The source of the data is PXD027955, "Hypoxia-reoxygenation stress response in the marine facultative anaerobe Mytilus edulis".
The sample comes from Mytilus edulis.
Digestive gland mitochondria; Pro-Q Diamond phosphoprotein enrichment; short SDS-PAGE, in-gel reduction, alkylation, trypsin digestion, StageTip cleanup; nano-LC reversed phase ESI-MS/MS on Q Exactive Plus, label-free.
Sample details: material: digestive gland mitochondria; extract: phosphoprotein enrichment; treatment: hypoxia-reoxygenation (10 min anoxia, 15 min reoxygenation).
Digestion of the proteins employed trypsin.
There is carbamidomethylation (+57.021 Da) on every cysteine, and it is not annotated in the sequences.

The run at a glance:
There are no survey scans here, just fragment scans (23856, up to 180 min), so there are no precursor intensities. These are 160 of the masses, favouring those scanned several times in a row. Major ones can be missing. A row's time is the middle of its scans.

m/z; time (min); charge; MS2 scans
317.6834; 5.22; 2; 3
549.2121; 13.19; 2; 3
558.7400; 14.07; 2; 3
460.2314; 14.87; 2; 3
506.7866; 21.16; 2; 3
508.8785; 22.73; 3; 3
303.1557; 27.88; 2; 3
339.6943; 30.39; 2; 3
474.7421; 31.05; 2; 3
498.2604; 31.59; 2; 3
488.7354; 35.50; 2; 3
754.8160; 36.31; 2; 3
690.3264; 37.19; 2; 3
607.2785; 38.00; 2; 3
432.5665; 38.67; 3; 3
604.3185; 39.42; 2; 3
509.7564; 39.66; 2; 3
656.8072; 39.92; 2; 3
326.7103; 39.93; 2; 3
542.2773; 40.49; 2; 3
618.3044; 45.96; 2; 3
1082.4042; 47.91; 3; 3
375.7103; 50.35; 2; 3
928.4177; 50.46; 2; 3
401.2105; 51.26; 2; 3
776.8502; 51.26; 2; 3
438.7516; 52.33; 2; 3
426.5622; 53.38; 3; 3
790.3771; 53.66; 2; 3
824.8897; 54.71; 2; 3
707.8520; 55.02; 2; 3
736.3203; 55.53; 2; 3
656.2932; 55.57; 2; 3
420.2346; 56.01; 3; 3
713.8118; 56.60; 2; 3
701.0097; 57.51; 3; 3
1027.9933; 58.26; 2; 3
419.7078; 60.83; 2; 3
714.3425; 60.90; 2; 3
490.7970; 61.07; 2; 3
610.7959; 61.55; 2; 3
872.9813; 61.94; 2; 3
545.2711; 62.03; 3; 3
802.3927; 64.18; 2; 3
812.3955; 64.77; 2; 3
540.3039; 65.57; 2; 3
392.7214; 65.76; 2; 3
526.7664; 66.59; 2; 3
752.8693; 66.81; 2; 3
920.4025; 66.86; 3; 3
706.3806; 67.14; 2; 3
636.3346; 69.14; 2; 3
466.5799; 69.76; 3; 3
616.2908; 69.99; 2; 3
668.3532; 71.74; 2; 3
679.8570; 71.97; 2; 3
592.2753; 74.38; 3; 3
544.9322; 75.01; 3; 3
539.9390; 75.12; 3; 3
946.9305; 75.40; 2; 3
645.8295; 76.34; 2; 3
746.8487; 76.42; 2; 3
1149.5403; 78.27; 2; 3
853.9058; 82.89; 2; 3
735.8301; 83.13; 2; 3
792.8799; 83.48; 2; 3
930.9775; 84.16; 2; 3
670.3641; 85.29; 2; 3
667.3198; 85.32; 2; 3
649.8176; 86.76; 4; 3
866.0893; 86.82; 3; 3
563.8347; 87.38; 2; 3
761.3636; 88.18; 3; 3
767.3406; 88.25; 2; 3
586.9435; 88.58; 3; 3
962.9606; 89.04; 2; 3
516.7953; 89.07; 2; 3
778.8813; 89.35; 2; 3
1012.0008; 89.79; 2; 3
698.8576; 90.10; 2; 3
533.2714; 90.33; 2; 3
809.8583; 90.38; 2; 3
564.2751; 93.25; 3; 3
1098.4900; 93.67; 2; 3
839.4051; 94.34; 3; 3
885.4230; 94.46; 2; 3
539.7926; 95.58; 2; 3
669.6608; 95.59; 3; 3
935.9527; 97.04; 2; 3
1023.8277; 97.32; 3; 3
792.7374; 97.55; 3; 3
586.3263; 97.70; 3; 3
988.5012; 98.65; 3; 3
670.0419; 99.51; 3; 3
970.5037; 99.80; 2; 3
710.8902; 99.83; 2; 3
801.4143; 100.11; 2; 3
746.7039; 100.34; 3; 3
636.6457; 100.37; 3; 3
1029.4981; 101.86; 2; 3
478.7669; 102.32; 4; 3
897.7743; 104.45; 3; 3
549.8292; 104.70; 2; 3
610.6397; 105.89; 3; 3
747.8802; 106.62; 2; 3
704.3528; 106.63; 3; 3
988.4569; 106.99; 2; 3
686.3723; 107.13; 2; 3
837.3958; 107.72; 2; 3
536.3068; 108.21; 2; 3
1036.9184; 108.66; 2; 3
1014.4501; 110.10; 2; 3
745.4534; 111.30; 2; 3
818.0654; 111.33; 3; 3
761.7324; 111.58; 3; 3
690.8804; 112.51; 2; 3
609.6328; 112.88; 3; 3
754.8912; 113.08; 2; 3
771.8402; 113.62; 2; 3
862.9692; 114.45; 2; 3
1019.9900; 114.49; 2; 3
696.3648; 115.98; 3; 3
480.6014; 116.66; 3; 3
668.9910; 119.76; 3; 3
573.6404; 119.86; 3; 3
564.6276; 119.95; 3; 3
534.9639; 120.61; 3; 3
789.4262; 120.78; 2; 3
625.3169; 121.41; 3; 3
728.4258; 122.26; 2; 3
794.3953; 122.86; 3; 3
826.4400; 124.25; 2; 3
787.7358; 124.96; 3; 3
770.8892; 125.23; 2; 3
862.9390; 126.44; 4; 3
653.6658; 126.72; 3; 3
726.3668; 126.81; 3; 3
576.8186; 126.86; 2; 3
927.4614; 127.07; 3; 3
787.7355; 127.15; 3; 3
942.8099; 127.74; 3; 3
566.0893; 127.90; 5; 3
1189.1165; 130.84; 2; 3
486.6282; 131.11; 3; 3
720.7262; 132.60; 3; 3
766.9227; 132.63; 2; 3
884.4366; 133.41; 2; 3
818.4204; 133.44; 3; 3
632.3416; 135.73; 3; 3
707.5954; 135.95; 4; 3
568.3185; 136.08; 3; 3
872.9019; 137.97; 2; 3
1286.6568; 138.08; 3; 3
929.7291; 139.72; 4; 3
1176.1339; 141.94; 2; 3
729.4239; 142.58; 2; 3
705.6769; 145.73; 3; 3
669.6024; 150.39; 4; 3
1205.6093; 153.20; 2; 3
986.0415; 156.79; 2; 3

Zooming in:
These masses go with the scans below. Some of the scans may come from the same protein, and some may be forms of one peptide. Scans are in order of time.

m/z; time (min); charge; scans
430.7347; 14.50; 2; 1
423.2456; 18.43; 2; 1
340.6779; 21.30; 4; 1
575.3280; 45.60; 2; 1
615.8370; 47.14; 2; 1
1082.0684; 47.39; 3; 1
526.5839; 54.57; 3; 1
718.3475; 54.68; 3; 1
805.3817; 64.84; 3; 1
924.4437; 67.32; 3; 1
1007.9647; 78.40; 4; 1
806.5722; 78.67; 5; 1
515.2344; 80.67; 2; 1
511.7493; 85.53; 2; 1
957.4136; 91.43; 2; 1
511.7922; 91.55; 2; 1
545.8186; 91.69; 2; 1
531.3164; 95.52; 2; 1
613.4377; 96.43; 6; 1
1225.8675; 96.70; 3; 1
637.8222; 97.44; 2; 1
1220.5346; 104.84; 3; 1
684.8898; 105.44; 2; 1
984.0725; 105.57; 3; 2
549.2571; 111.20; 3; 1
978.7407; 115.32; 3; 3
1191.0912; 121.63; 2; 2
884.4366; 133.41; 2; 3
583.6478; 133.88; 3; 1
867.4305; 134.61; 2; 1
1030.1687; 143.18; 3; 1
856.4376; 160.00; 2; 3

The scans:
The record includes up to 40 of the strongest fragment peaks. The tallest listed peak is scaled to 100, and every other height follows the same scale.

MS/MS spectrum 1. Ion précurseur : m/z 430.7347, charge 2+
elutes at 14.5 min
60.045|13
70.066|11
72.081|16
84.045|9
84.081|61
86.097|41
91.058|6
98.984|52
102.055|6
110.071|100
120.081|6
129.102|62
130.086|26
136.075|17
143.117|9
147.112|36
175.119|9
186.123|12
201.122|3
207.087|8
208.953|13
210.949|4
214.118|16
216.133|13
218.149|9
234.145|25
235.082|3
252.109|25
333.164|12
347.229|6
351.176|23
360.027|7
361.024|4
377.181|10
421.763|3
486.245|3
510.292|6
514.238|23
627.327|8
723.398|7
Peptide: HNVYLSK
Conf.: near certain, 99%
Source protein: Translation initiation factor eIF2B subunit epsilon (MEDL_52497, A0A8S3UD91)
Explained peaks:
- 110.07: Imm-H
- 129.10: y1-H2O
- 84.08: Imm-K-NH3
- 86.10: Imm-L/I
- 147.11: y1
- 130.09: y1-NH3
- 252.11: b2
- 234.15: y2
- 351.18: b3
- 514.24: b4
- 136.08: Imm-Y
- 72.08: Imm-V
- 214.12: internal NV
- 216.13: y2-H2O
- 60.05: Imm-S
- 186.12: internal NV-CO
- 333.16: b3-H2O
- 377.18: internal NVY
- 627.33: b5
- 723.40: y6
- 347.23: y3
- 510.29: y4
- 486.25: a4
- 235.08: b2-NH3
- 201.12: internal LS

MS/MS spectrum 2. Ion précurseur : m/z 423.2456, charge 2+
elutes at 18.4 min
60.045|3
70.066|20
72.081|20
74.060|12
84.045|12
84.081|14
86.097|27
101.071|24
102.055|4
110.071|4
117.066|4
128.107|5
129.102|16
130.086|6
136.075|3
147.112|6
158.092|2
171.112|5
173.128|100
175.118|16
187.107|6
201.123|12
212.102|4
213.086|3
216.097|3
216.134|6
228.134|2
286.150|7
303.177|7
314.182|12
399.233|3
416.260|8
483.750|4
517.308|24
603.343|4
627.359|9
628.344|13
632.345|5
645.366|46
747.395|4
Peptide: TVQTLQR
Conf.: near certain, 99%
Source protein: Tropomyosin (MEDL_61074, A0A8S3V3P1)
Explained peaks:
- 173.13: a2
- 645.37: y5
- 86.10: Imm-L/I
- 101.07: Imm-Q
- 517.31: y4
- 72.08: Imm-V
- 175.12: y1
- 628.34: y5-NH3
- 84.05: Imm-Q-NH3
- 201.12: b2
- 314.18: y5-H2O++
- 74.06: a1
- 627.36: y5-H2O
- 416.26: y3
- 303.18: y2
- 286.15: y2-NH3
- 399.23: y3-NH3
- 158.09: y1-NH3
- 228.13: internal VQ

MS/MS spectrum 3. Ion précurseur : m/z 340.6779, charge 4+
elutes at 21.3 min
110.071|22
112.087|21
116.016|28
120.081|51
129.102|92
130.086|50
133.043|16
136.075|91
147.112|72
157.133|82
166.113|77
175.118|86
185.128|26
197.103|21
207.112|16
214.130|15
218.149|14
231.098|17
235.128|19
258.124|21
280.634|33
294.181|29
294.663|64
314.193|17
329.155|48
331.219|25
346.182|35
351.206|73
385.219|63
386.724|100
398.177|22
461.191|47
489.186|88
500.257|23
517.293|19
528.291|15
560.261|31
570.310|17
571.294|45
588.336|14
Peptide: GRDCVAIAADRR
Conf.: near certain, 99%
Source protein: Proteasome subunit beta (MEDL_2024, A0A8S3PRZ5)
Explained peaks:
- 386.72: y7++
- 489.19: b4
- 175.12: y1
- 157.13: internal AI-CO
- 166.11: y2++
- 351.21: y6++
- 294.66: y5++
- 329.16: b3
- 461.19: a4
- 571.29: y5-NH3
- 185.13: internal AI
- 331.22: y2
- 500.26: y4-NH3
- 197.10: b2-NH3
- 112.09: Imm-R-NH3
- 570.31: y5-H2O
- 314.19: y2-NH3
- 133.04: Imm-C(cam)
- 214.13: b2

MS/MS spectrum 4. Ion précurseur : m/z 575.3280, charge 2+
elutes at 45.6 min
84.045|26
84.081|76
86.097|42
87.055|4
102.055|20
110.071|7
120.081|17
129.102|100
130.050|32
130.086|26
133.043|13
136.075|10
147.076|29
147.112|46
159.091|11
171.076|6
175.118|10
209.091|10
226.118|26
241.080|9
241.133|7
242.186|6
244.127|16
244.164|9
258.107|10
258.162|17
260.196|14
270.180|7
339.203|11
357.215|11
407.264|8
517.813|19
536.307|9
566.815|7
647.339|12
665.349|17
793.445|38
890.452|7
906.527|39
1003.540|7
Peptide: unknown

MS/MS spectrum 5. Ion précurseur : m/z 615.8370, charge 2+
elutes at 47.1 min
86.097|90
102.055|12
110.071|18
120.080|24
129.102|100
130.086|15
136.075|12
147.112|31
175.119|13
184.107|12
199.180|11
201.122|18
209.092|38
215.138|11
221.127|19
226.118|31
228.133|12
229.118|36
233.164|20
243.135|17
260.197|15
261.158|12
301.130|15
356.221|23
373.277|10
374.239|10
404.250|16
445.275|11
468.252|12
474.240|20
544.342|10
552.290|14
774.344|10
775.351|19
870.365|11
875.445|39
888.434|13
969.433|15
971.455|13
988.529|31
Peptide: NKIDTDVANLK
Conf.: near certain, 99%
Source protein: MCUR1 (MEDL_67598, A0A8S3VM80)
Explained peaks:
- 129.10: y1-H2O
- 86.10: Imm-L/I
- 875.45: y8
- 147.11: y1
- 988.53: y9
- 226.12: b2-NH3
- 260.20: y2
- 130.09: y1-NH3
- 445.28: y4
- 544.34: y5
- 374.24: y3

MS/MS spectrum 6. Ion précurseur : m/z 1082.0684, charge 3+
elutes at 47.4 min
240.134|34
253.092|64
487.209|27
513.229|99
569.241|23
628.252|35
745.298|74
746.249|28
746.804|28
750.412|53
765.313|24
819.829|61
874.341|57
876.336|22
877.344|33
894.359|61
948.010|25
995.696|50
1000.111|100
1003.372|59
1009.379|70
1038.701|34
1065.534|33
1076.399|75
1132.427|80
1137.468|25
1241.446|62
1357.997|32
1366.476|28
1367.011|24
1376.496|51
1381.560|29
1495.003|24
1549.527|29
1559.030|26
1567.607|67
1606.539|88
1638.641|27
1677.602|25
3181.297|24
Peptide: KEGGDEEEEEEDDDAGEEDKDEHDHDEL
Conf.: near certain, 99%
Source protein: Calreticulin (MEDL_18512, A0A8S3R7D4)
Explained peaks:
- 513.23: y4
- 1606.54: b14
- 1132.43: b10
- 1076.40: p-NH3+++
- 745.30: b7
- 1009.38: y8
- 1567.61: y13
- 253.09: internal HD
- 1241.45: y21-H2O++
- 819.83: y14++
- 894.36: y7
- 1003.37: b9
- 874.34: b8
- 1376.50: b12
- 628.25: y5
- 240.13: b2-H2O
- 877.34: y15++
- 1358.00: b24-NH3++
- 1549.53: y27-H2O++
- 1381.56: y11
- 746.80: y12-H2O++
- 1366.48: b24++
- 1638.64: y14
- 487.21: b5
- 1677.60: b15
- 1137.47: y9
- 765.31: y6
- 569.24: y9++
- 876.34: y7-H2O

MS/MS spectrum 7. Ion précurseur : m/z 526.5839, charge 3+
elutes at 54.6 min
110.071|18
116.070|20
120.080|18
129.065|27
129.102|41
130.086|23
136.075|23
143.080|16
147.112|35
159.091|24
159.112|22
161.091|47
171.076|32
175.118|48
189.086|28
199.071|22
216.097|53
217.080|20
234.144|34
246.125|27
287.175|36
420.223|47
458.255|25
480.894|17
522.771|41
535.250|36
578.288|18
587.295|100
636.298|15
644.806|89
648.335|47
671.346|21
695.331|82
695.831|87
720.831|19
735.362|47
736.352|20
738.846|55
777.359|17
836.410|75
Peptide: TSTDEENLDRLER
Conf.: near certain, 99%
Source protein: Tropomyosin (MEDL_61074, A0A8S3V3P1)
Explained peaks:
- 587.30: y9++
- 644.81: y10++
- 695.83: y11++ M+1
- 695.33: y11++
- 738.85: y12++
- 175.12: y1
- 161.09: a2
- 522.77: y8++
- 287.18: y4++
- 171.08: b2-H2O
- 189.09: b2
- 458.26: y7++
- 199.07: internal TD-H2O
- 671.35: y5-NH3
- 217.08: internal TD
- 578.29: y9-H2O++
- 636.30: y10-NH3++
Likely interfering peptide: TNTSLDWSK, charge 2, m/z 526.26; its peaks: y1 147.11, b2 216.10, y2 234.14, y3 420.22, y4 535.25, y5 648.34, y6 735.36, y7 836.41

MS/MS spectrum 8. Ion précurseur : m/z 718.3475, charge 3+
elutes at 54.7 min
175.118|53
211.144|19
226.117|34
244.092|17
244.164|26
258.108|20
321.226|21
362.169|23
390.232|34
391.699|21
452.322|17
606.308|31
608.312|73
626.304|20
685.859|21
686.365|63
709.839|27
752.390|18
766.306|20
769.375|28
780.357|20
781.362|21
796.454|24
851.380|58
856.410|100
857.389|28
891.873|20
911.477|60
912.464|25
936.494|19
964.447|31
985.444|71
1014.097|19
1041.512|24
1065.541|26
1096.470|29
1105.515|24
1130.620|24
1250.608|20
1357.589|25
Peptide: KPLLADASDEQESYTDKDK
Conf.: near certain, 99%
Source protein: ABCB1 (MEDL_34755, A0A8S3SME4)
Explained peaks:
- 856.41: y7
- 985.44: y8
- 911.48: b9
- 390.23: y3
- 964.45: y17++
- 606.31: y5
- 1096.47: y9-NH3
- 769.38: y6
- 1357.59: y11
- 796.45: b8
- 321.23: b3-H2O
- 258.11: internal ADA
- 452.32: b4

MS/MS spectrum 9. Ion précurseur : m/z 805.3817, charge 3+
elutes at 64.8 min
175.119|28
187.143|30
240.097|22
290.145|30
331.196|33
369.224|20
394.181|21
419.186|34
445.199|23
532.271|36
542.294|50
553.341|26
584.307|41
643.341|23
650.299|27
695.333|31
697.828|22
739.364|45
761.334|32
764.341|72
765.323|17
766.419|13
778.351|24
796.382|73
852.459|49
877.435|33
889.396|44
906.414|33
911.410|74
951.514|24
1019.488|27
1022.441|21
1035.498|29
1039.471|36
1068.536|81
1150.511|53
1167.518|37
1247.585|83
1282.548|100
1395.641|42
Peptide: QHQQQQQLIDQQDTYIEDR
Conf.: near certain, 99%
Source protein: STX5 (MEDL_49718, A0A8S3U0V7)
Explained peaks:
- 1282.55: y10
- 911.41: y7
- 796.38: y6
- 889.40: b7-NH3
- 1395.64: y11
- 1167.52: y9
- 532.27: y4
- 1039.47: y8
- 419.19: y3
- 906.41: b7
- 761.33: b6-NH3
- 695.33: y5
- 290.15: y2
- 175.12: y1
- 1019.49: b8
- 650.30: b5
- 778.35: b6
- 445.20: b7-NH3++
- 394.18: b3
- 1022.44: y8-NH3

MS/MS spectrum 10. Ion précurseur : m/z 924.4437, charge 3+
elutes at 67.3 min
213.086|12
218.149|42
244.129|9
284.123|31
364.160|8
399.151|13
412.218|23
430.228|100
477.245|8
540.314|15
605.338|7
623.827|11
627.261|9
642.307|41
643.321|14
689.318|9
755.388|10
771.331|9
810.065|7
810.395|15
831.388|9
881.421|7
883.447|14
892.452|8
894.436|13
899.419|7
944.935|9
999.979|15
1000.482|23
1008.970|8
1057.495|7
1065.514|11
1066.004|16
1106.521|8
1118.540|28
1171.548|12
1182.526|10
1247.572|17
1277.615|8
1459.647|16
Peptide: IDDPADKKPEDWDKPEHIPDPDAK
Conf.: very likely, 90%
Source protein: Calreticulin (MEDL_18512, A0A8S3R7D4)
Explained peaks:
- 430.23: y4
- 218.15: y2
- 642.31: y6
- 284.12: internal DPA
- 1118.54: y10
- 412.22: y4-H2O
- 1000.48: y17-NH3++
- 810.40: y21+++ M+1
- 540.31: internal PADKK
- 999.98: b17-H2O++
- 883.45: b8
- 399.15: internal DDPA
- 213.09: internal DP
- 1171.55: b20++
- 623.83: y11++
- 1065.51: b18++
- 755.39: y7
- 244.13: internal DK
- 771.33: internal PEDWDK
- 627.26: b6
- 944.94: y16++
- 689.32: internal PEHIPD
- 892.45: y8
- 477.25: internal PEHI
- 1008.97: b17++
- 364.16: internal PEH
- 810.07: y21+++

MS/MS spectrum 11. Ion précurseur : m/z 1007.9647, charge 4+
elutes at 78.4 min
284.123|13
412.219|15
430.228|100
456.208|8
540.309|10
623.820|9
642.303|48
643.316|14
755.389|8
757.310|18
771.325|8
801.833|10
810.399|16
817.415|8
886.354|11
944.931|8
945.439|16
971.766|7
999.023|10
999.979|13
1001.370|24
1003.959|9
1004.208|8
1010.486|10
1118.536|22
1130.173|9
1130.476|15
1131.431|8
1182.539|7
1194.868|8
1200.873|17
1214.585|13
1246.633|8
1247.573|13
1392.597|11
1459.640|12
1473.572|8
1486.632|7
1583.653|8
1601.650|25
Compared with scan 10, the neutral mass is about 1257.52 Da heavier. Shared peaks include scan 10's y4, y6, y7, y10, y11++ and y16++.
Peptide: KPDDWDEN(+0.98)EKIDDPADKKPEDWDKPEHIPDPDAK
Conf.: very likely, 85%
Source protein: Calreticulin (MEDL_18512, A0A8S3R7D4)
Explained peaks:
- 430.23: y4
- 642.30: y6
- 1601.65: b13
- 1001.37: b8
- 1118.54: y10
- 757.31: b6
- 945.44: y16++ M+1
- 412.22: y4-H2O
- 999.98: y17-H2O++
- 284.12: internal DPA
- 1214.59: y21++
- 886.35: b7
- 540.31: internal PADKK
- 623.82: y11++
- 1246.63: y11
- 944.93: y16++
- 1583.65: b13-H2O
- 456.21: b4
- 771.33: internal PEDWDK
- 755.39: y7
- 1486.63: b12

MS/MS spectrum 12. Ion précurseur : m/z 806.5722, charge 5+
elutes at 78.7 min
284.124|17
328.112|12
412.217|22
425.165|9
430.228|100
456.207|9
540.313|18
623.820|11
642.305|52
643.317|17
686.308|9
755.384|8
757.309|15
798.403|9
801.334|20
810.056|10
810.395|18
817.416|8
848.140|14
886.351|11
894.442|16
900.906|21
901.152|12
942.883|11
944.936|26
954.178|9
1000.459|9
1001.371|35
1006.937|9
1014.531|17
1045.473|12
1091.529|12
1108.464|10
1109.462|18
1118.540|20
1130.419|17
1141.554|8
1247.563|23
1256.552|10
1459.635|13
The same neutral mass as scan 11, at another charge and at about the same time. The peaks in common include scan 11's b7, b8, y4, y6, y7, y10, y11++ and y16++.
Peptide: KPDDWDEN(+0.98)EKIDDPADKKPEDWDKPEHIPDPDAK
Conf.: very likely, 90%
Source protein: Calreticulin (MEDL_18512, A0A8S3R7D4)
Explained peaks:
- 430.23: y4
- 642.31: y6
- 1001.37: b8
- 944.94: y16++
- 412.22: y4-H2O
- 801.33: b13++
- 1118.54: y10
- 540.31: internal PADKK
- 810.40: y21+++ M+1
- 284.12: internal DPA
- 1130.42: b9
- 757.31: b6
- 328.11: internal PDD
- 942.88: b16++
- 623.82: y11++
- 886.35: b7
- 810.06: y21+++
- 456.21: b4
- 1006.94: b17++
- 425.17: internal PDPD
- 686.31: b11++
- 1000.46: y17-NH3++
- 755.38: y7

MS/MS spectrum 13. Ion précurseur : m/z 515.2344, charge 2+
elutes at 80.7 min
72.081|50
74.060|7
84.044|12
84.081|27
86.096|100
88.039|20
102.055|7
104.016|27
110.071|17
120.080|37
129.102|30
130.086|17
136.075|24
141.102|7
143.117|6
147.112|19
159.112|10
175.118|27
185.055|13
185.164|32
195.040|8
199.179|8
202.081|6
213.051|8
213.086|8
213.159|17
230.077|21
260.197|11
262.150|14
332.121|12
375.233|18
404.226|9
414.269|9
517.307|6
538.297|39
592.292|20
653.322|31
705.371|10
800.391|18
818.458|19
Peptide: DNFDYLSR
Conf.: near certain, 99%
Source protein: Translation initiation factor eIF2B subunit epsilon (MEDL_52497, A0A8S3UD91)
Explained peaks:
- 86.10: Imm-L/I
- 538.30: y4
- 120.08: Imm-F
- 653.32: y5
- 175.12: y1
- 136.08: Imm-Y
- 230.08: b2
- 88.04: a1
- 375.23: y3
- 800.39: y6
- 262.15: y2
- 213.05: b2-NH3
- 202.08: a2

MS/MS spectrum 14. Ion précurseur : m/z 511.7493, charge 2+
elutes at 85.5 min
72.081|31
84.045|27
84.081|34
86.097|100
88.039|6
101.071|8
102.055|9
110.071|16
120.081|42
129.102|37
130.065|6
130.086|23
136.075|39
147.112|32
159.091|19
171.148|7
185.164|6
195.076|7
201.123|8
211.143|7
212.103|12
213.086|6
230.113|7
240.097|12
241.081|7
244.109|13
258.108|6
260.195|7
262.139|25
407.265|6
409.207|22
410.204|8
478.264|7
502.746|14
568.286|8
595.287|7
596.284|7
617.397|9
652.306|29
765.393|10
Peptide: QEIGWFDK
Conf.: near certain, 99%
Source protein: ABCB1 (MEDL_34755, A0A8S3SME4)
Explained peaks:
- 86.10: Imm-L/I
- 120.08: Imm-F
- 129.10: y1-H2O
- 84.08: Imm-K-NH3
- 147.11: y1
- 652.31: y5
- 84.05: Imm-E-H2O
- 262.14: y2
- 130.09: y1-NH3
- 409.21: y3
- 159.09: Imm-W
- 502.75: p-H2O++
- 244.11: internal GW
- 240.10: b2-H2O
- 765.39: y6
- 102.06: Imm-E
- 101.07: a1
- 410.20: b4-H2O
- 596.28: b5-H2O
- 241.08: b2-NH3
- 595.29: y4
- 230.11: a2
- 88.04: Imm-D
- 258.11: b2

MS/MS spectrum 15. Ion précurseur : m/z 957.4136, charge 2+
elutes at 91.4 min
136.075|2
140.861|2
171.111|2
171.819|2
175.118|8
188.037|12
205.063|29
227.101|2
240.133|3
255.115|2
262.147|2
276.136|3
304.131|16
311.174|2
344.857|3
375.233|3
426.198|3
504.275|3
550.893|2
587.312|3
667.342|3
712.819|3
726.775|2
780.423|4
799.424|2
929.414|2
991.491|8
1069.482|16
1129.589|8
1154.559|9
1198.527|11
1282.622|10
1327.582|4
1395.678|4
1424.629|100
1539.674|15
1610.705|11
Peptide: GM(+15.99)VADPEECELYELSR
Conf.: near certain, 99%
Source protein: POR (MEDL_17426, A0A8S3RCN0)
Explained peaks:
- 1424.63: y11
- 205.06: b2
- 304.13: b3
- 1069.48: y8
- 1539.67: y12
- 1198.53: y9
- 1610.71: y13
- 175.12: y1
- 780.42: y6
- 1327.58: y10
- 375.23: y3
- 426.20: b5-CH4SO
- 712.82: y11++
- 667.34: y5
- 276.14: a3
- 504.28: y4
- 240.13: b3-CH4SO
- 227.10: internal PE
- 136.08: Imm-Y
- 262.15: y2
- 171.11: internal VA

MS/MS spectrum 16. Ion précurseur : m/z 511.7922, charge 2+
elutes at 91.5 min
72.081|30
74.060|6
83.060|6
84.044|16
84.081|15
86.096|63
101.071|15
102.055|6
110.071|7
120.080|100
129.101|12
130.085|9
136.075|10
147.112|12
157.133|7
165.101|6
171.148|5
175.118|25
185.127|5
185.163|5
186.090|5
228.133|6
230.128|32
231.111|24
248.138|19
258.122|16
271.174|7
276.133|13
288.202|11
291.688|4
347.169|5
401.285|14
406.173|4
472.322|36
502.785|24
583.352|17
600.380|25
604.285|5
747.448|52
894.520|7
Peptide: QFFQAILR
Conf.: near certain, 99%
Source protein: ABCB1 (MEDL_34755, A0A8S3SME4)
Explained peaks:
- 120.08: Imm-F
- 86.10: Imm-L/I
- 747.45: y6
- 472.32: y4
- 175.12: y1
- 600.38: y5
- 502.79: p-H2O++
- 248.14: a2
- 583.35: y5-NH3
- 258.12: b2-H2O
- 84.04: Imm-Q-NH3
- 101.07: a1
- 401.29: y3
- 276.13: b2
- 288.20: y2
- 271.17: y2-NH3
- 894.52: y7
- 157.13: internal AI-CO
- 185.13: internal AI
- 347.17: internal FQA
- 604.29: b5-H2O
- 406.17: b3-NH3

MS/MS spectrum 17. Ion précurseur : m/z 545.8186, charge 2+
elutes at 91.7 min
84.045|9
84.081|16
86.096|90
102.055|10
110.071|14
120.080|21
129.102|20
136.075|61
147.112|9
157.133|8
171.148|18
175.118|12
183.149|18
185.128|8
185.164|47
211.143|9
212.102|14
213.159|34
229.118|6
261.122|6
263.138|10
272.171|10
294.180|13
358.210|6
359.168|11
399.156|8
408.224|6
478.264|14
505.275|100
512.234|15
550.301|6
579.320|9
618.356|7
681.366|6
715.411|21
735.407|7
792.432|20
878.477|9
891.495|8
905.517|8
Peptide: VLYPIPNFK
Conf.: near certain, 99%
Source protein: Alpha-1,3/1,6-mannosyltransferase ALG2 (MEDL_6195, A0A8S3Q3J8)
Explained peaks:
- 505.28: y4
- 86.10: Imm-L/I
- 136.08: Imm-Y
- 185.16: a2
- 213.16: b2
- 715.41: y6
- 120.08: Imm-F
- 129.10: y1-H2O
- 183.15: internal PI-CO
- 84.08: Imm-K-NH3
- 212.10: internal PN
- 294.18: y2
- 359.17: internal PNF
- 147.11: y1
- 878.48: y7
- 211.14: internal PI
- 618.36: y5
- 358.21: y6++
- 408.22: y3
- 261.12: internal YP

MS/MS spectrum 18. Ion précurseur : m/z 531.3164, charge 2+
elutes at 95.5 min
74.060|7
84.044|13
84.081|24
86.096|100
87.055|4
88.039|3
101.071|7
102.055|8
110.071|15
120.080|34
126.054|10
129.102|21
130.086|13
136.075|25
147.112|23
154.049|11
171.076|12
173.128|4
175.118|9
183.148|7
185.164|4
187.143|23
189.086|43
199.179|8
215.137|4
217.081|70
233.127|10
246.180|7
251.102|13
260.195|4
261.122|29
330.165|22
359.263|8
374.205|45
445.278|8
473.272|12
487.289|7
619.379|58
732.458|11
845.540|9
Peptide: SELIPYLVK
Conf.: near certain, 99%
Source protein: Translation initiation factor eIF2B subunit gamma (MEDL_18594, A0A8S3R8L8)
Explained peaks:
- 86.10: Imm-L/I
- 217.08: b2
- 619.38: y5
- 374.21: internal IPY
- 189.09: a2
- 261.12: internal PY
- 136.08: Imm-Y
- 84.08: Imm-K-NH3
- 147.11: y1
- 330.17: b3
- 129.10: y1-H2O
- 130.09: y1-NH3
- 84.04: Imm-E-H2O
- 473.27: internal PYLV
- 732.46: y6
- 233.13: internal PY-CO
- 845.54: y7
- 102.06: Imm-E
- 359.26: y3
- 487.29: internal LIPY
- 246.18: y2

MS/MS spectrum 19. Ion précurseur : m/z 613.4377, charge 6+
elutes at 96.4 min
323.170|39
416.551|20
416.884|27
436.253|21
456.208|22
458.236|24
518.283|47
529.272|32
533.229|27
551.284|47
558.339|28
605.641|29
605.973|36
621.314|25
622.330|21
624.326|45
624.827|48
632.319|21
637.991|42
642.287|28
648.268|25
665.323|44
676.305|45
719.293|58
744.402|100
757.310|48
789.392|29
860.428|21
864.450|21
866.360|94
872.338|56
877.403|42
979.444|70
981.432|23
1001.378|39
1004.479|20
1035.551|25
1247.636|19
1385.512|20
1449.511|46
Peptide: KPDDWDDEM(+15.99)DGEWEPPQIDNPDYKGEWKPK
Conf.: very likely, 90%
Source protein: Calreticulin (MEDL_18512, A0A8S3R7D4)
Explained peaks:
- 744.40: y6
- 872.34: b7
- 757.31: b6
- 624.83: y10++ M+1
- 551.28: internal PPQID
- 518.28: y8++
- 1449.51: b12
- 624.33: y10++
- 665.32: internal PPQIDN
- 637.99: y16+++
- 1001.38: b8
- 323.17: b3-H2O
- 605.97: y15+++ M+1
- 605.64: y15+++
- 558.34: y4
- 642.29: b5
- 416.88: y10+++ M+1
- 1035.55: y8
- 456.21: b4
- 436.25: internal PPQI
- 1385.51: b12-CH4SO
- 416.55: y10+++
- 1247.64: y10

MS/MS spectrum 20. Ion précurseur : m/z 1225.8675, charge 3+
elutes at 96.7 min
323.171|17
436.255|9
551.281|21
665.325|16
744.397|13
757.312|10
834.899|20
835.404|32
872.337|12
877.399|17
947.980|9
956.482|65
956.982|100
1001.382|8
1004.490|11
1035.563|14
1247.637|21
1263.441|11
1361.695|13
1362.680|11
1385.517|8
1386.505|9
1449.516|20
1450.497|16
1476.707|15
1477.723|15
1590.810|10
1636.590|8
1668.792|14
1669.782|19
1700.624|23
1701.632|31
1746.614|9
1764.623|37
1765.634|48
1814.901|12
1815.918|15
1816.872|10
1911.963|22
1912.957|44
Same neutral mass as scan 19, at another charge and at about the same time. Shared peaks include scan 19's b6, b7, b8, b12, y6, y8 and y10.
Peptide: KPDDWDDEM(+15.99)DGEWEPPQIDNPDYKGEWKPK
Conf.: very likely, 90%
Source protein: Calreticulin (MEDL_18512, A0A8S3R7D4)
Explained peaks:
- 956.98: y16++ M+1
- 956.48: y16++
- 1765.63: b14 M+1
- 1912.96: y16 M+1
- 1764.62: b14
- 1701.63: b14-CH4SO M+1
- 1700.62: b14-CH4SO
- 1911.96: y16
- 1247.64: y10
- 551.28: internal PPQID
- 1449.52: b12
- 323.17: b3-H2O
- 665.33: internal PPQIDN
- 1815.92: y15 M+1
- 1477.72: y12 M+1
- 1476.71: y12
- 1035.56: y8
- 744.40: y6
- 1361.70: y11
- 1814.90: y15
- 872.34: b7
- 1263.44: b10
- 757.31: b6
- 1746.61: b14-H2O
- 436.26: internal PPQI
- 1001.38: b8

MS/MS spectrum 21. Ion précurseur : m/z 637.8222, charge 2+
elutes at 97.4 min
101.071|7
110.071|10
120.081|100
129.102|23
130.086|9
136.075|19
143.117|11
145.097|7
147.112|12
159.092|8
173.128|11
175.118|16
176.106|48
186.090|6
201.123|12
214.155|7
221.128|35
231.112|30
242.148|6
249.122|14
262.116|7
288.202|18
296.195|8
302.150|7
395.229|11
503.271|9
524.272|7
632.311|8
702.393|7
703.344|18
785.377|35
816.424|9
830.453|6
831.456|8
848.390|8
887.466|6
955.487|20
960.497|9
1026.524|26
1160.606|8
Peptide: FTAGIFNETFK
Conf.: near certain, 99%
Source protein: Alpha-1,3/1,6-mannosyltransferase ALG2 (MEDL_6195, A0A8S3Q3J8)
Explained peaks:
- 120.08: Imm-F
- 221.13: a2
- 785.38: y6
- 231.11: b2-H2O
- 1026.52: y9
- 129.10: y1-H2O
- 955.49: y8
- 249.12: b2
- 147.11: y1
- 395.23: y3
- 130.09: y1-NH3
- 524.27: y4
- 302.15: b3-H2O
- 262.12: internal FN
- 242.15: internal AGI

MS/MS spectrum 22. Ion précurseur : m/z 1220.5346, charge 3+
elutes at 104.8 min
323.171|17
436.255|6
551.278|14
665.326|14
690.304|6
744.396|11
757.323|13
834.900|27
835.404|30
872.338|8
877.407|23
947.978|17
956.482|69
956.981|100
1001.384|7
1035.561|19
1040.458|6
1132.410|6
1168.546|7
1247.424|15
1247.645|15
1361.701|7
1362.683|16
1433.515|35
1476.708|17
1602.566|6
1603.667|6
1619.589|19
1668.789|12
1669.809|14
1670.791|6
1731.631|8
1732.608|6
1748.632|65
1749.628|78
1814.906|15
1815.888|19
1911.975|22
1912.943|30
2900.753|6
Against scan 20, this peptide measures about 16.00 Da lighter. Recurring here: that scan's y6, y8, y10, y11, y12, y15, y16 and y16++. Moved by the same mass: scan 20's b12 to 1433.52, b14 to 1748.63.
Peptide: KPDDWDDEMDGEWEPPQIDNPDYKGEWKPK
Conf.: very likely, 90%
Source protein: Calreticulin (MEDL_18512, A0A8S3R7D4)
Explained peaks:
- 956.98: y16++ M+1
- 1749.63: b14 M+1
- 956.48: y16++
- 1748.63: b14
- 1433.52: b12
- 1911.98: y16
- 1619.59: b13
- 1035.56: y8
- 947.98: y16-NH3++
- 1476.71: y12
- 323.17: b3-H2O
- 1814.91: y15
- 1247.65: y10
- 665.33: internal PPQIDN
- 551.28: internal PPQID
- 757.32: b6
- 744.40: y6
- 1731.63: b14-NH3
- 872.34: b7
- 1001.38: b8
- 1361.70: y11
- 1132.41: b9
- 1602.57: b13-NH3
- 436.26: internal PPQI
- 690.30: internal PDYKGE

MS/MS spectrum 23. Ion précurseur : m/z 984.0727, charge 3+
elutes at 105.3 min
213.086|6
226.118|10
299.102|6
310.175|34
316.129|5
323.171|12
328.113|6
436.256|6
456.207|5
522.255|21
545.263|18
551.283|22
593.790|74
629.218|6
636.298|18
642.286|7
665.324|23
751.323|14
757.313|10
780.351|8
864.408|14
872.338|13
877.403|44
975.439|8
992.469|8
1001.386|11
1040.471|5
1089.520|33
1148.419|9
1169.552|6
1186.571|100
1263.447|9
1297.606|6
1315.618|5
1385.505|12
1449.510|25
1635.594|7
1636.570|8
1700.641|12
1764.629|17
Compared with scan 20, the neutral mass is about 725.38 Da lighter. Shared peaks include scan 20's b6, b7, b8, b10, b12 and b14. Moved by the same mass: that scan's y8 to 310.18 (y2 here), y10 to 522.26 (y4 here), y11 to 636.30 (y5 here), y12 to 751.32 (y6 here), y15 to 1089.52 (y9 here).
Peptide: KPDDWDDEM(+15.99)DGEWEPPQIDNPDYK
Conf.: near certain, 99%
Source protein: Calreticulin (MEDL_18512, A0A8S3R7D4)
Explained peaks:
- 1186.57: y10
- 593.79: y10++
- 310.18: y2
- 1089.52: y9
- 1449.51: b12
- 665.32: internal PPQIDN
- 551.28: internal PPQID
- 522.26: y4
- 545.26: y9++
- 636.30: y5
- 1764.63: b14
- 864.41: y7
- 751.32: y6
- 872.34: b7
- 1700.64: b14-CH4SO
- 1385.51: b12-CH4SO
- 323.17: b3-H2O
- 1001.39: b8
- 226.12: internal PQ
- 757.31: b6
- 1148.42: b9
- 1263.45: b10
- 992.47: y8
- 975.44: y8-NH3
- 642.29: b5
- 1635.59: b13
- 1169.55: y10-NH3
- 436.26: internal PPQI
- 1297.61: y11-H2O
- 629.22: internal PDDWD
- 328.11: internal PDD
- 213.09: internal PD
- 316.13: internal EW
- 456.21: b4
- 1315.62: y11

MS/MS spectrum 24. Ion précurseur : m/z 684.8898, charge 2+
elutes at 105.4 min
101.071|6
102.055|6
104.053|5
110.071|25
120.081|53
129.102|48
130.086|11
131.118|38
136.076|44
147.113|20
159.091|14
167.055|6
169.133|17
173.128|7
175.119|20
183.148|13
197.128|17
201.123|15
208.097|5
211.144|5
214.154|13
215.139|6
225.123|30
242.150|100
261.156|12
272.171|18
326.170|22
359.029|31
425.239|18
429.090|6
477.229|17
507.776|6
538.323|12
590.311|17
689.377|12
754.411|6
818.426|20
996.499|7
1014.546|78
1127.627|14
Peptide: LQLPVEVLTDNK
Conf.: near certain, 99%
Source protein: Translation initiation factor eIF2B subunit epsilon (MEDL_52497, A0A8S3UD91)
Explained peaks:
- 242.15: b2
- 1014.55: y9
- 129.10: y1-H2O
- 225.12: b2-NH3
- 326.17: internal PVE
- 147.11: y1
- 818.43: y7
- 425.24: internal PVEV
- 197.13: internal PV
- 477.23: y4
- 590.31: y5
- 169.13: internal PV-CO
- 1127.63: y10
- 214.15: a2
- 183.15: internal LP-CO
- 261.16: y2
- 689.38: y6
- 538.32: internal PVEVL
- 130.09: y1-NH3
- 101.07: Imm-Q
- 102.06: Imm-E
- 215.14: internal LT
- 507.78: y9++
- 211.14: internal LP

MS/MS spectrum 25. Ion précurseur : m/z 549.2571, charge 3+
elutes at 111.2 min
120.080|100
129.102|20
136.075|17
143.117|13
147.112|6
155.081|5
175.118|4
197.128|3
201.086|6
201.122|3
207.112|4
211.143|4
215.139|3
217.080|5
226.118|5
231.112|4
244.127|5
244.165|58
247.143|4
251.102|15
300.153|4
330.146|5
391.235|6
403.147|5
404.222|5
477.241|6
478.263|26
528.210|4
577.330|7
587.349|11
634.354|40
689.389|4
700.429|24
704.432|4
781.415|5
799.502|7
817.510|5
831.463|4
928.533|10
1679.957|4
Peptide: no peptide assigned

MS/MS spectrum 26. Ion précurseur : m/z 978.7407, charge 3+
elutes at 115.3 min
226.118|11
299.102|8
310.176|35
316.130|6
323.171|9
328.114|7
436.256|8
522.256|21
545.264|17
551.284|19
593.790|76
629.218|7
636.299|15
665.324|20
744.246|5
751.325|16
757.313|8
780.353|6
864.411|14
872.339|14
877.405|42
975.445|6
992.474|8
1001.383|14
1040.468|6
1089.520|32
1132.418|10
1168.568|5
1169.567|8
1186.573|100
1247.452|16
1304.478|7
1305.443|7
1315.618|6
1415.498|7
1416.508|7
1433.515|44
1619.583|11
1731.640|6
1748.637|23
Against scan 23, the neutral mass is about 16.00 Da lighter. Shared peaks include that scan's y6, y7, y8, y9, y9++, y10, y10++ and y11. Moved by the same mass: scan 23's b9 to 1132.42, b10 to 1247.45, b12 to 1433.52, b13 to 1619.58, b14 to 1748.64.
Peptide: KPDDWDDEMDGEWEPPQIDNPDYK
Conf.: near certain, 99%
Source protein: Calreticulin (MEDL_18512, A0A8S3R7D4)
Explained peaks:
- 1186.57: y10
- 593.79: y10++
- 1433.52: b12
- 310.18: y2
- 1089.52: y9
- 1748.64: b14
- 522.26: y4
- 665.32: internal PPQIDN
- 551.28: internal PPQID
- 545.26: y9++
- 1247.45: b10
- 751.33: y6
- 636.30: y5
- 872.34: b7
- 1001.38: b8
- 864.41: y7
- 1619.58: b13
- 226.12: internal PQ
- 1132.42: b9
- 323.17: b3-H2O
- 757.31: b6
- 436.26: internal PPQI
- 992.47: y8
- 1169.57: y10-H2O M+1
- 1416.51: b12-H2O M+1
- 1415.50: b12-H2O
- 629.22: internal PDDWD
- 328.11: internal PDD
- 1304.48: b11
- 316.13: internal EW
- 975.45: y8-NH3
- 1315.62: y11
- 744.25: internal PDDWDD
- 1168.57: y10-H2O

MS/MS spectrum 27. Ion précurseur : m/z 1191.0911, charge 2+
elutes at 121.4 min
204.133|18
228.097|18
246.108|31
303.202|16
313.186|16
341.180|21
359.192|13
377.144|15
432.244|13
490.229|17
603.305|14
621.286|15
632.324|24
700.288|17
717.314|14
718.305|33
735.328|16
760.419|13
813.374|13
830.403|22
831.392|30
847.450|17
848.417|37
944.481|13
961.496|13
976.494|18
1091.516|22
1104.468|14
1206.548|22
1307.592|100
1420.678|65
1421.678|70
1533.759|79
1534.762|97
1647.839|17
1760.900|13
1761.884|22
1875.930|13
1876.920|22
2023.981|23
Peptide: SGTIFDNILITDDESKAEEVGK
Conf.: near certain, 99%
Source protein: Calreticulin (MEDL_18512, A0A8S3R7D4)
Explained peaks:
- 1307.59: y12
- 1534.76: y14 M+1
- 1533.76: y14
- 1421.68: y13 M+1
- 1420.68: y13
- 848.42: b8
- 718.31: b7-NH3
- 246.11: b3
- 831.39: b8-NH3
- 632.32: y6
- 1206.55: y11
- 830.40: b8-H2O
- 1091.52: y10
- 1876.92: y17 M+1
- 341.18: b4-H2O
- 204.13: y2
- 228.10: b3-H2O
- 976.49: y9
- 847.45: y8
- 490.23: internal IFDN
- 303.20: y3
- 735.33: b7
- 621.29: b6
- 377.14: internal FDN
- 717.31: b7-H2O
- 1875.93: y17
- 432.24: y4
- 961.50: b9
- 760.42: y7
- 359.19: b4
- 1760.90: y16

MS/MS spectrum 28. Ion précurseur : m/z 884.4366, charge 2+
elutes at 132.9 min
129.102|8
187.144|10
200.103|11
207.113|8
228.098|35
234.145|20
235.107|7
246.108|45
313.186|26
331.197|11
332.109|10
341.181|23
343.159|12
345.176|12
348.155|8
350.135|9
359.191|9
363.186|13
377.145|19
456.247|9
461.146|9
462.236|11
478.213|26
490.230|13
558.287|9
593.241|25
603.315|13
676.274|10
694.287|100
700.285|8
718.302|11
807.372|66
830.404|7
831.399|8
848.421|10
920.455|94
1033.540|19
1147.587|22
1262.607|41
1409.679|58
Compared with scan 27, this peptide measures about 613.31 Da lighter. Shared peaks include that scan's b3, b4 and b8. Shifted by that mass: scan 27's y8 to 234.15 (y2 here), y9 to 363.19 (y3 here), y10 to 478.21 (y4 here), y11 to 593.24 (y5 here), y12 to 694.29 (y6 here).
Peptide: SGTIFDNILITDDESK
Conf.: near certain, 99%
Source protein: Calreticulin (MEDL_18512, A0A8S3R7D4)
Explained peaks:
- 694.29: y6
- 920.46: y8
- 807.37: y7
- 1409.68: y12
- 246.11: b3
- 1262.61: y11
- 228.10: b3-H2O
- 478.21: y4
- 593.24: y5
- 341.18: b4-H2O
- 1147.59: y10
- 234.15: y2
- 1033.54: y9
- 377.15: internal FDN
- 363.19: y3
- 490.23: internal IFDN
- 345.18: y3-H2O
- 343.16: internal DNI
- 331.20: a4
- 718.30: b7-NH3
- 332.11: internal TDD
- 848.42: b8
- 676.27: y6-H2O
- 456.25: internal DNIL
- 359.19: b4
- 129.10: y1-H2O
- 830.40: b8-H2O

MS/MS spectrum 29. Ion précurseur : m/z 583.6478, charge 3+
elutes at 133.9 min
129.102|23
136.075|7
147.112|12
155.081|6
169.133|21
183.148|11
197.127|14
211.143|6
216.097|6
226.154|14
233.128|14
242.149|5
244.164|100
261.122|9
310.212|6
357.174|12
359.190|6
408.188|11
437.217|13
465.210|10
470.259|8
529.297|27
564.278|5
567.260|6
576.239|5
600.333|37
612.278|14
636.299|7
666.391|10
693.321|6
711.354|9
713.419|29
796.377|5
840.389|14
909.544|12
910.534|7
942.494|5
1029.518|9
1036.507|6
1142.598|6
Peptide: FGPYFVEPVIAGLDPK
Conf.: near certain, 99%
Source protein: Proteasome subunit beta (MEDL_2024, A0A8S3PRZ5)
Explained peaks:
- 244.16: y2
- 600.33: y6
- 713.42: y7
- 529.30: y5
- 129.10: y1-H2O
- 169.13: internal PV-CO
- 612.28: b5
- 197.13: internal PV
- 233.13: internal PY-CO
- 226.15: y2-H2O
- 840.39: b7
- 437.22: a4
- 909.54: y9
- 357.17: internal AGLD
- 147.11: y1
- 408.19: internal PYF
- 465.21: b4
- 261.12: internal PY
- 711.35: b6
- 636.30: internal PYFVE
- 136.08: Imm-Y
- 310.21: internal PVI
- 1036.51: b9
- 155.08: internal GP
- 359.19: y3
- 242.15: internal IAG

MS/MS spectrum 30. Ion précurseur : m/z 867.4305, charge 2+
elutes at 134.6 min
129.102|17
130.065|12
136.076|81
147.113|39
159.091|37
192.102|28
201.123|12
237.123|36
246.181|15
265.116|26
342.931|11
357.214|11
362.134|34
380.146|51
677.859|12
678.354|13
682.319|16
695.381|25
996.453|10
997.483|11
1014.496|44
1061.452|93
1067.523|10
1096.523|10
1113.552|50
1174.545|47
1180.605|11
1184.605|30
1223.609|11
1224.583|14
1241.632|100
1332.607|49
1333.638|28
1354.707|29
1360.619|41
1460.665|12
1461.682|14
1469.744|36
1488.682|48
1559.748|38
Peptide: YTDIGAVGFDLWQVK, carrying a sodium ion in place of a proton (+21.982 Da) at an undetermined site
Conf.: very likely, 90%
Source protein: Calreticulin (MEDL_18512, A0A8S3R7D4)
Explained peaks:
- 1241.63: y11
- 1061.45: b10
- 136.08: Imm-Y
- 380.15: b3
- 1113.55: y9
- 1488.68: b13
- 1174.55: b11
- 1014.50: y8
- 1360.62: b12
- 147.11: y1
- 159.09: Imm-W
- 1469.74: y13
- 237.12: a2
- 362.13: b3-H2O
- 1184.61: y10
- 1354.71: y12
- 265.12: b2
- 129.10: y1-H2O
- 246.18: y2
- 1224.58: y11-NH3
- 677.86: y12++
- 1223.61: y11-H2O
- 997.48: y8-NH3
- 357.21: y3-NH3
- 1096.52: y9-NH3

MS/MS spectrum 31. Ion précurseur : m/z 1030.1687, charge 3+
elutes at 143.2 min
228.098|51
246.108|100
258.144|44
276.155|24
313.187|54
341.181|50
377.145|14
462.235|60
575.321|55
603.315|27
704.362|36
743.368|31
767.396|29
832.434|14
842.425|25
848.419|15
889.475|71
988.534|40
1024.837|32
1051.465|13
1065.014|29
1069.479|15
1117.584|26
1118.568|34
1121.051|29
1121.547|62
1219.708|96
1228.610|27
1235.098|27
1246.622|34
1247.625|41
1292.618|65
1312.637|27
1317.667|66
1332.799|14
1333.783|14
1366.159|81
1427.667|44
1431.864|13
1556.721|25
Peptide: SGTIFDNILITDDESKAEEVGKELWEK with a sodium ion in place of a proton (+21.982 Da); the site is not settled
Conf.: very likely, 90%
Source protein: Calreticulin (MEDL_18512, A0A8S3R7D4)
Explained peaks:
- 246.11: b3
- 889.48: y7
- 1317.67: y11
- 1121.55: y19++ M+1
- 462.24: y3
- 575.32: y4
- 228.10: b3-H2O
- 341.18: b4-H2O
- 1427.67: b13
- 258.14: y2-H2O
- 1247.63: y10 M+1
- 988.53: y8
- 704.36: y5
- 1246.62: y10
- 1121.05: y19++
- 1312.64: b12
- 1228.61: y10-H2O
- 1117.58: y9
- 1556.72: b14
- 276.16: y2
- 848.42: b8
- 377.15: internal FDN

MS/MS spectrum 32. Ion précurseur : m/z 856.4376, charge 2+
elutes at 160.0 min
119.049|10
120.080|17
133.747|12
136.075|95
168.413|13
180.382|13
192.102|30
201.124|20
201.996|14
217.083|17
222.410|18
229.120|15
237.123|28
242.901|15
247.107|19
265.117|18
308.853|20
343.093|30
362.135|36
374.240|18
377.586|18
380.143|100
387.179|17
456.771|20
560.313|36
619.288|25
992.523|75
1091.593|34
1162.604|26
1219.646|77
Against scan 30, this peptide measures about 21.99 Da lighter. Recurring here: that scan's b2 and b3. Shifted by that mass: that scan's y8 to 992.52, y10 to 1162.60, y11 to 1219.65.
Peptide: YTDIGAVGFDLWQVK
Conf.: near certain, 99%
Source protein: Calreticulin (MEDL_18512, A0A8S3R7D4)
Explained peaks:
- 380.14: b3
- 136.08: Imm-Y
- 1219.65: y11
- 992.52: y8
- 362.14: b3-H2O
- 560.31: y4
- 1091.59: y9
- 237.12: a2
- 1162.60: y10
- 201.12: internal DI-CO
- 247.11: b2-H2O
- 265.12: b2
- 374.24: y3
- 217.08: internal TD
- 120.08: Imm-F
- 229.12: internal DI

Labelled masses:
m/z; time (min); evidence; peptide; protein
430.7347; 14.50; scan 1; HNVYLSK; Translation initiation factor eIF2B subunit epsilon (A0A8S3UD91)
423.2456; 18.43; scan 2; TVQTLQR; Tropomyosin (A0A8S3V3P1)
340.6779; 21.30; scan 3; GRDCVAIAADRR; Proteasome subunit beta (A0A8S3PRZ5)
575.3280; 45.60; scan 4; unassigned; -
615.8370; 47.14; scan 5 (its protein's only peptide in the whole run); NKIDTDVANLK; MCUR1 (A0A8S3VM80) (rests on one peptide)
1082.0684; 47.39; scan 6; KEGGDEEEEEEDDDAGEEDKDEHDHDEL; Calreticulin (A0A8S3R7D4)
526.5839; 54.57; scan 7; TSTDEENLDRLER; Tropomyosin (A0A8S3V3P1)
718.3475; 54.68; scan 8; KPLLADASDEQESYTDKDK; ABCB1 (A0A8S3SME4)
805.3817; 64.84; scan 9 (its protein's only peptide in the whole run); QHQQQQQLIDQQDTYIEDR; STX5 (A0A8S3U0V7) (rests on one peptide)
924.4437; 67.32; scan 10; IDDPADKKPEDWDKPEHIPDPDAK; Calreticulin (A0A8S3R7D4)
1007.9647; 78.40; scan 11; KPDDWDEN(+0.98)EKIDDPADKKPEDWDKPEHIPDPDAK; Calreticulin (A0A8S3R7D4)
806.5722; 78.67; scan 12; KPDDWDEN(+0.98)EKIDDPADKKPEDWDKPEHIPDPDAK; Calreticulin (A0A8S3R7D4)
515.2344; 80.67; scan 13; DNFDYLSR; Translation initiation factor eIF2B subunit epsilon (A0A8S3UD91)
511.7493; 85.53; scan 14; QEIGWFDK; ABCB1 (A0A8S3SME4)
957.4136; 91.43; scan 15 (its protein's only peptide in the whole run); GM(+15.99)VADPEECELYELSR; POR (A0A8S3RCN0) (rests on one peptide)
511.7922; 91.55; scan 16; QFFQAILR; ABCB1 (A0A8S3SME4)
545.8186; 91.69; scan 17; VLYPIPNFK; Alpha-1,3/1,6-mannosyltransferase ALG2 (A0A8S3Q3J8)
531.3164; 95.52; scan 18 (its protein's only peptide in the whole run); SELIPYLVK; Translation initiation factor eIF2B subunit gamma (A0A8S3R8L8) (rests on one peptide)
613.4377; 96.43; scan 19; KPDDWDDEM(+15.99)DGEWEPPQIDNPDYKGEWKPK; Calreticulin (A0A8S3R7D4)
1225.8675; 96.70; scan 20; KPDDWDDEM(+15.99)DGEWEPPQIDNPDYKGEWKPK; Calreticulin (A0A8S3R7D4)
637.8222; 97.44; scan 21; FTAGIFNETFK; Alpha-1,3/1,6-mannosyltransferase ALG2 (A0A8S3Q3J8)
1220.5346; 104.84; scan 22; KPDDWDDEMDGEWEPPQIDNPDYKGEWKPK; Calreticulin (A0A8S3R7D4)
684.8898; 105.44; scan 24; LQLPVEVLTDNK; Translation initiation factor eIF2B subunit epsilon (A0A8S3UD91)
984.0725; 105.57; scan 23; KPDDWDDEM(+15.99)DGEWEPPQIDNPDYK; Calreticulin (A0A8S3R7D4)
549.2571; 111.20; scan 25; unassigned; -
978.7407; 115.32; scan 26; KPDDWDDEMDGEWEPPQIDNPDYK; Calreticulin (A0A8S3R7D4)
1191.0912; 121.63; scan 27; SGTIFDNILITDDESKAEEVGK; Calreticulin (A0A8S3R7D4)
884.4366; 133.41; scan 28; SGTIFDNILITDDESK; Calreticulin (A0A8S3R7D4)
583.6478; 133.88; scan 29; FGPYFVEPVIAGLDPK; Proteasome subunit beta (A0A8S3PRZ5)
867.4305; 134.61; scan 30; YTDIGAVGFDLWQVK with a sodium ion in place of a proton (+21.982 Da); the site is not settled; Calreticulin (A0A8S3R7D4)
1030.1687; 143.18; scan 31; SGTIFDNILITDDESKAEEVGKELWEK and a sodium ion in place of a proton (+21.982 Da), position not fixed by the fragments; Calreticulin (A0A8S3R7D4)
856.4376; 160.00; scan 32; YTDIGAVGFDLWQVK; Calreticulin (A0A8S3R7D4)

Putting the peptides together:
- Scans 1, 13 and 24: 3 peptides of Translation initiation factor eIF2B subunit epsilon (MEDL_52497, A0A8S3UD91). These scans cover residues 198-209, 235-242 and 312-318 of its 682 residues.
- Scans 2 and 7: 2 peptides of Tropomyosin (MEDL_61074, A0A8S3V3P1). These scans cover residues 101-113 and 255-261 of its 294 residues.
- Scans 3 and 29: 2 peptides of Proteasome subunit beta (MEDL_2024, A0A8S3PRZ5). These scans cover residues 16-27 and 100-115 of its 205 residues.
- Scans 6, 10, 11, 12, 19, 20, 22, 23, 26, 27, 28, 30, 31 and 32: 9 peptides of Calreticulin (MEDL_18512, A0A8S3R7D4). These scans cover residues 215-278, 308-349 and 385-412 of its 412 residues.
- Scans 8, 14 and 16: 3 peptides of ABCB1 (MEDL_34755, A0A8S3SME4). These scans cover residues 8-26 and 155-170 of its 585 residues.
- Scans 17 and 21: 2 peptides of Alpha-1,3/1,6-mannosyltransferase ALG2 (MEDL_6195, A0A8S3Q3J8). These scans cover residues 166-176 and 185-193 of its 431 residues.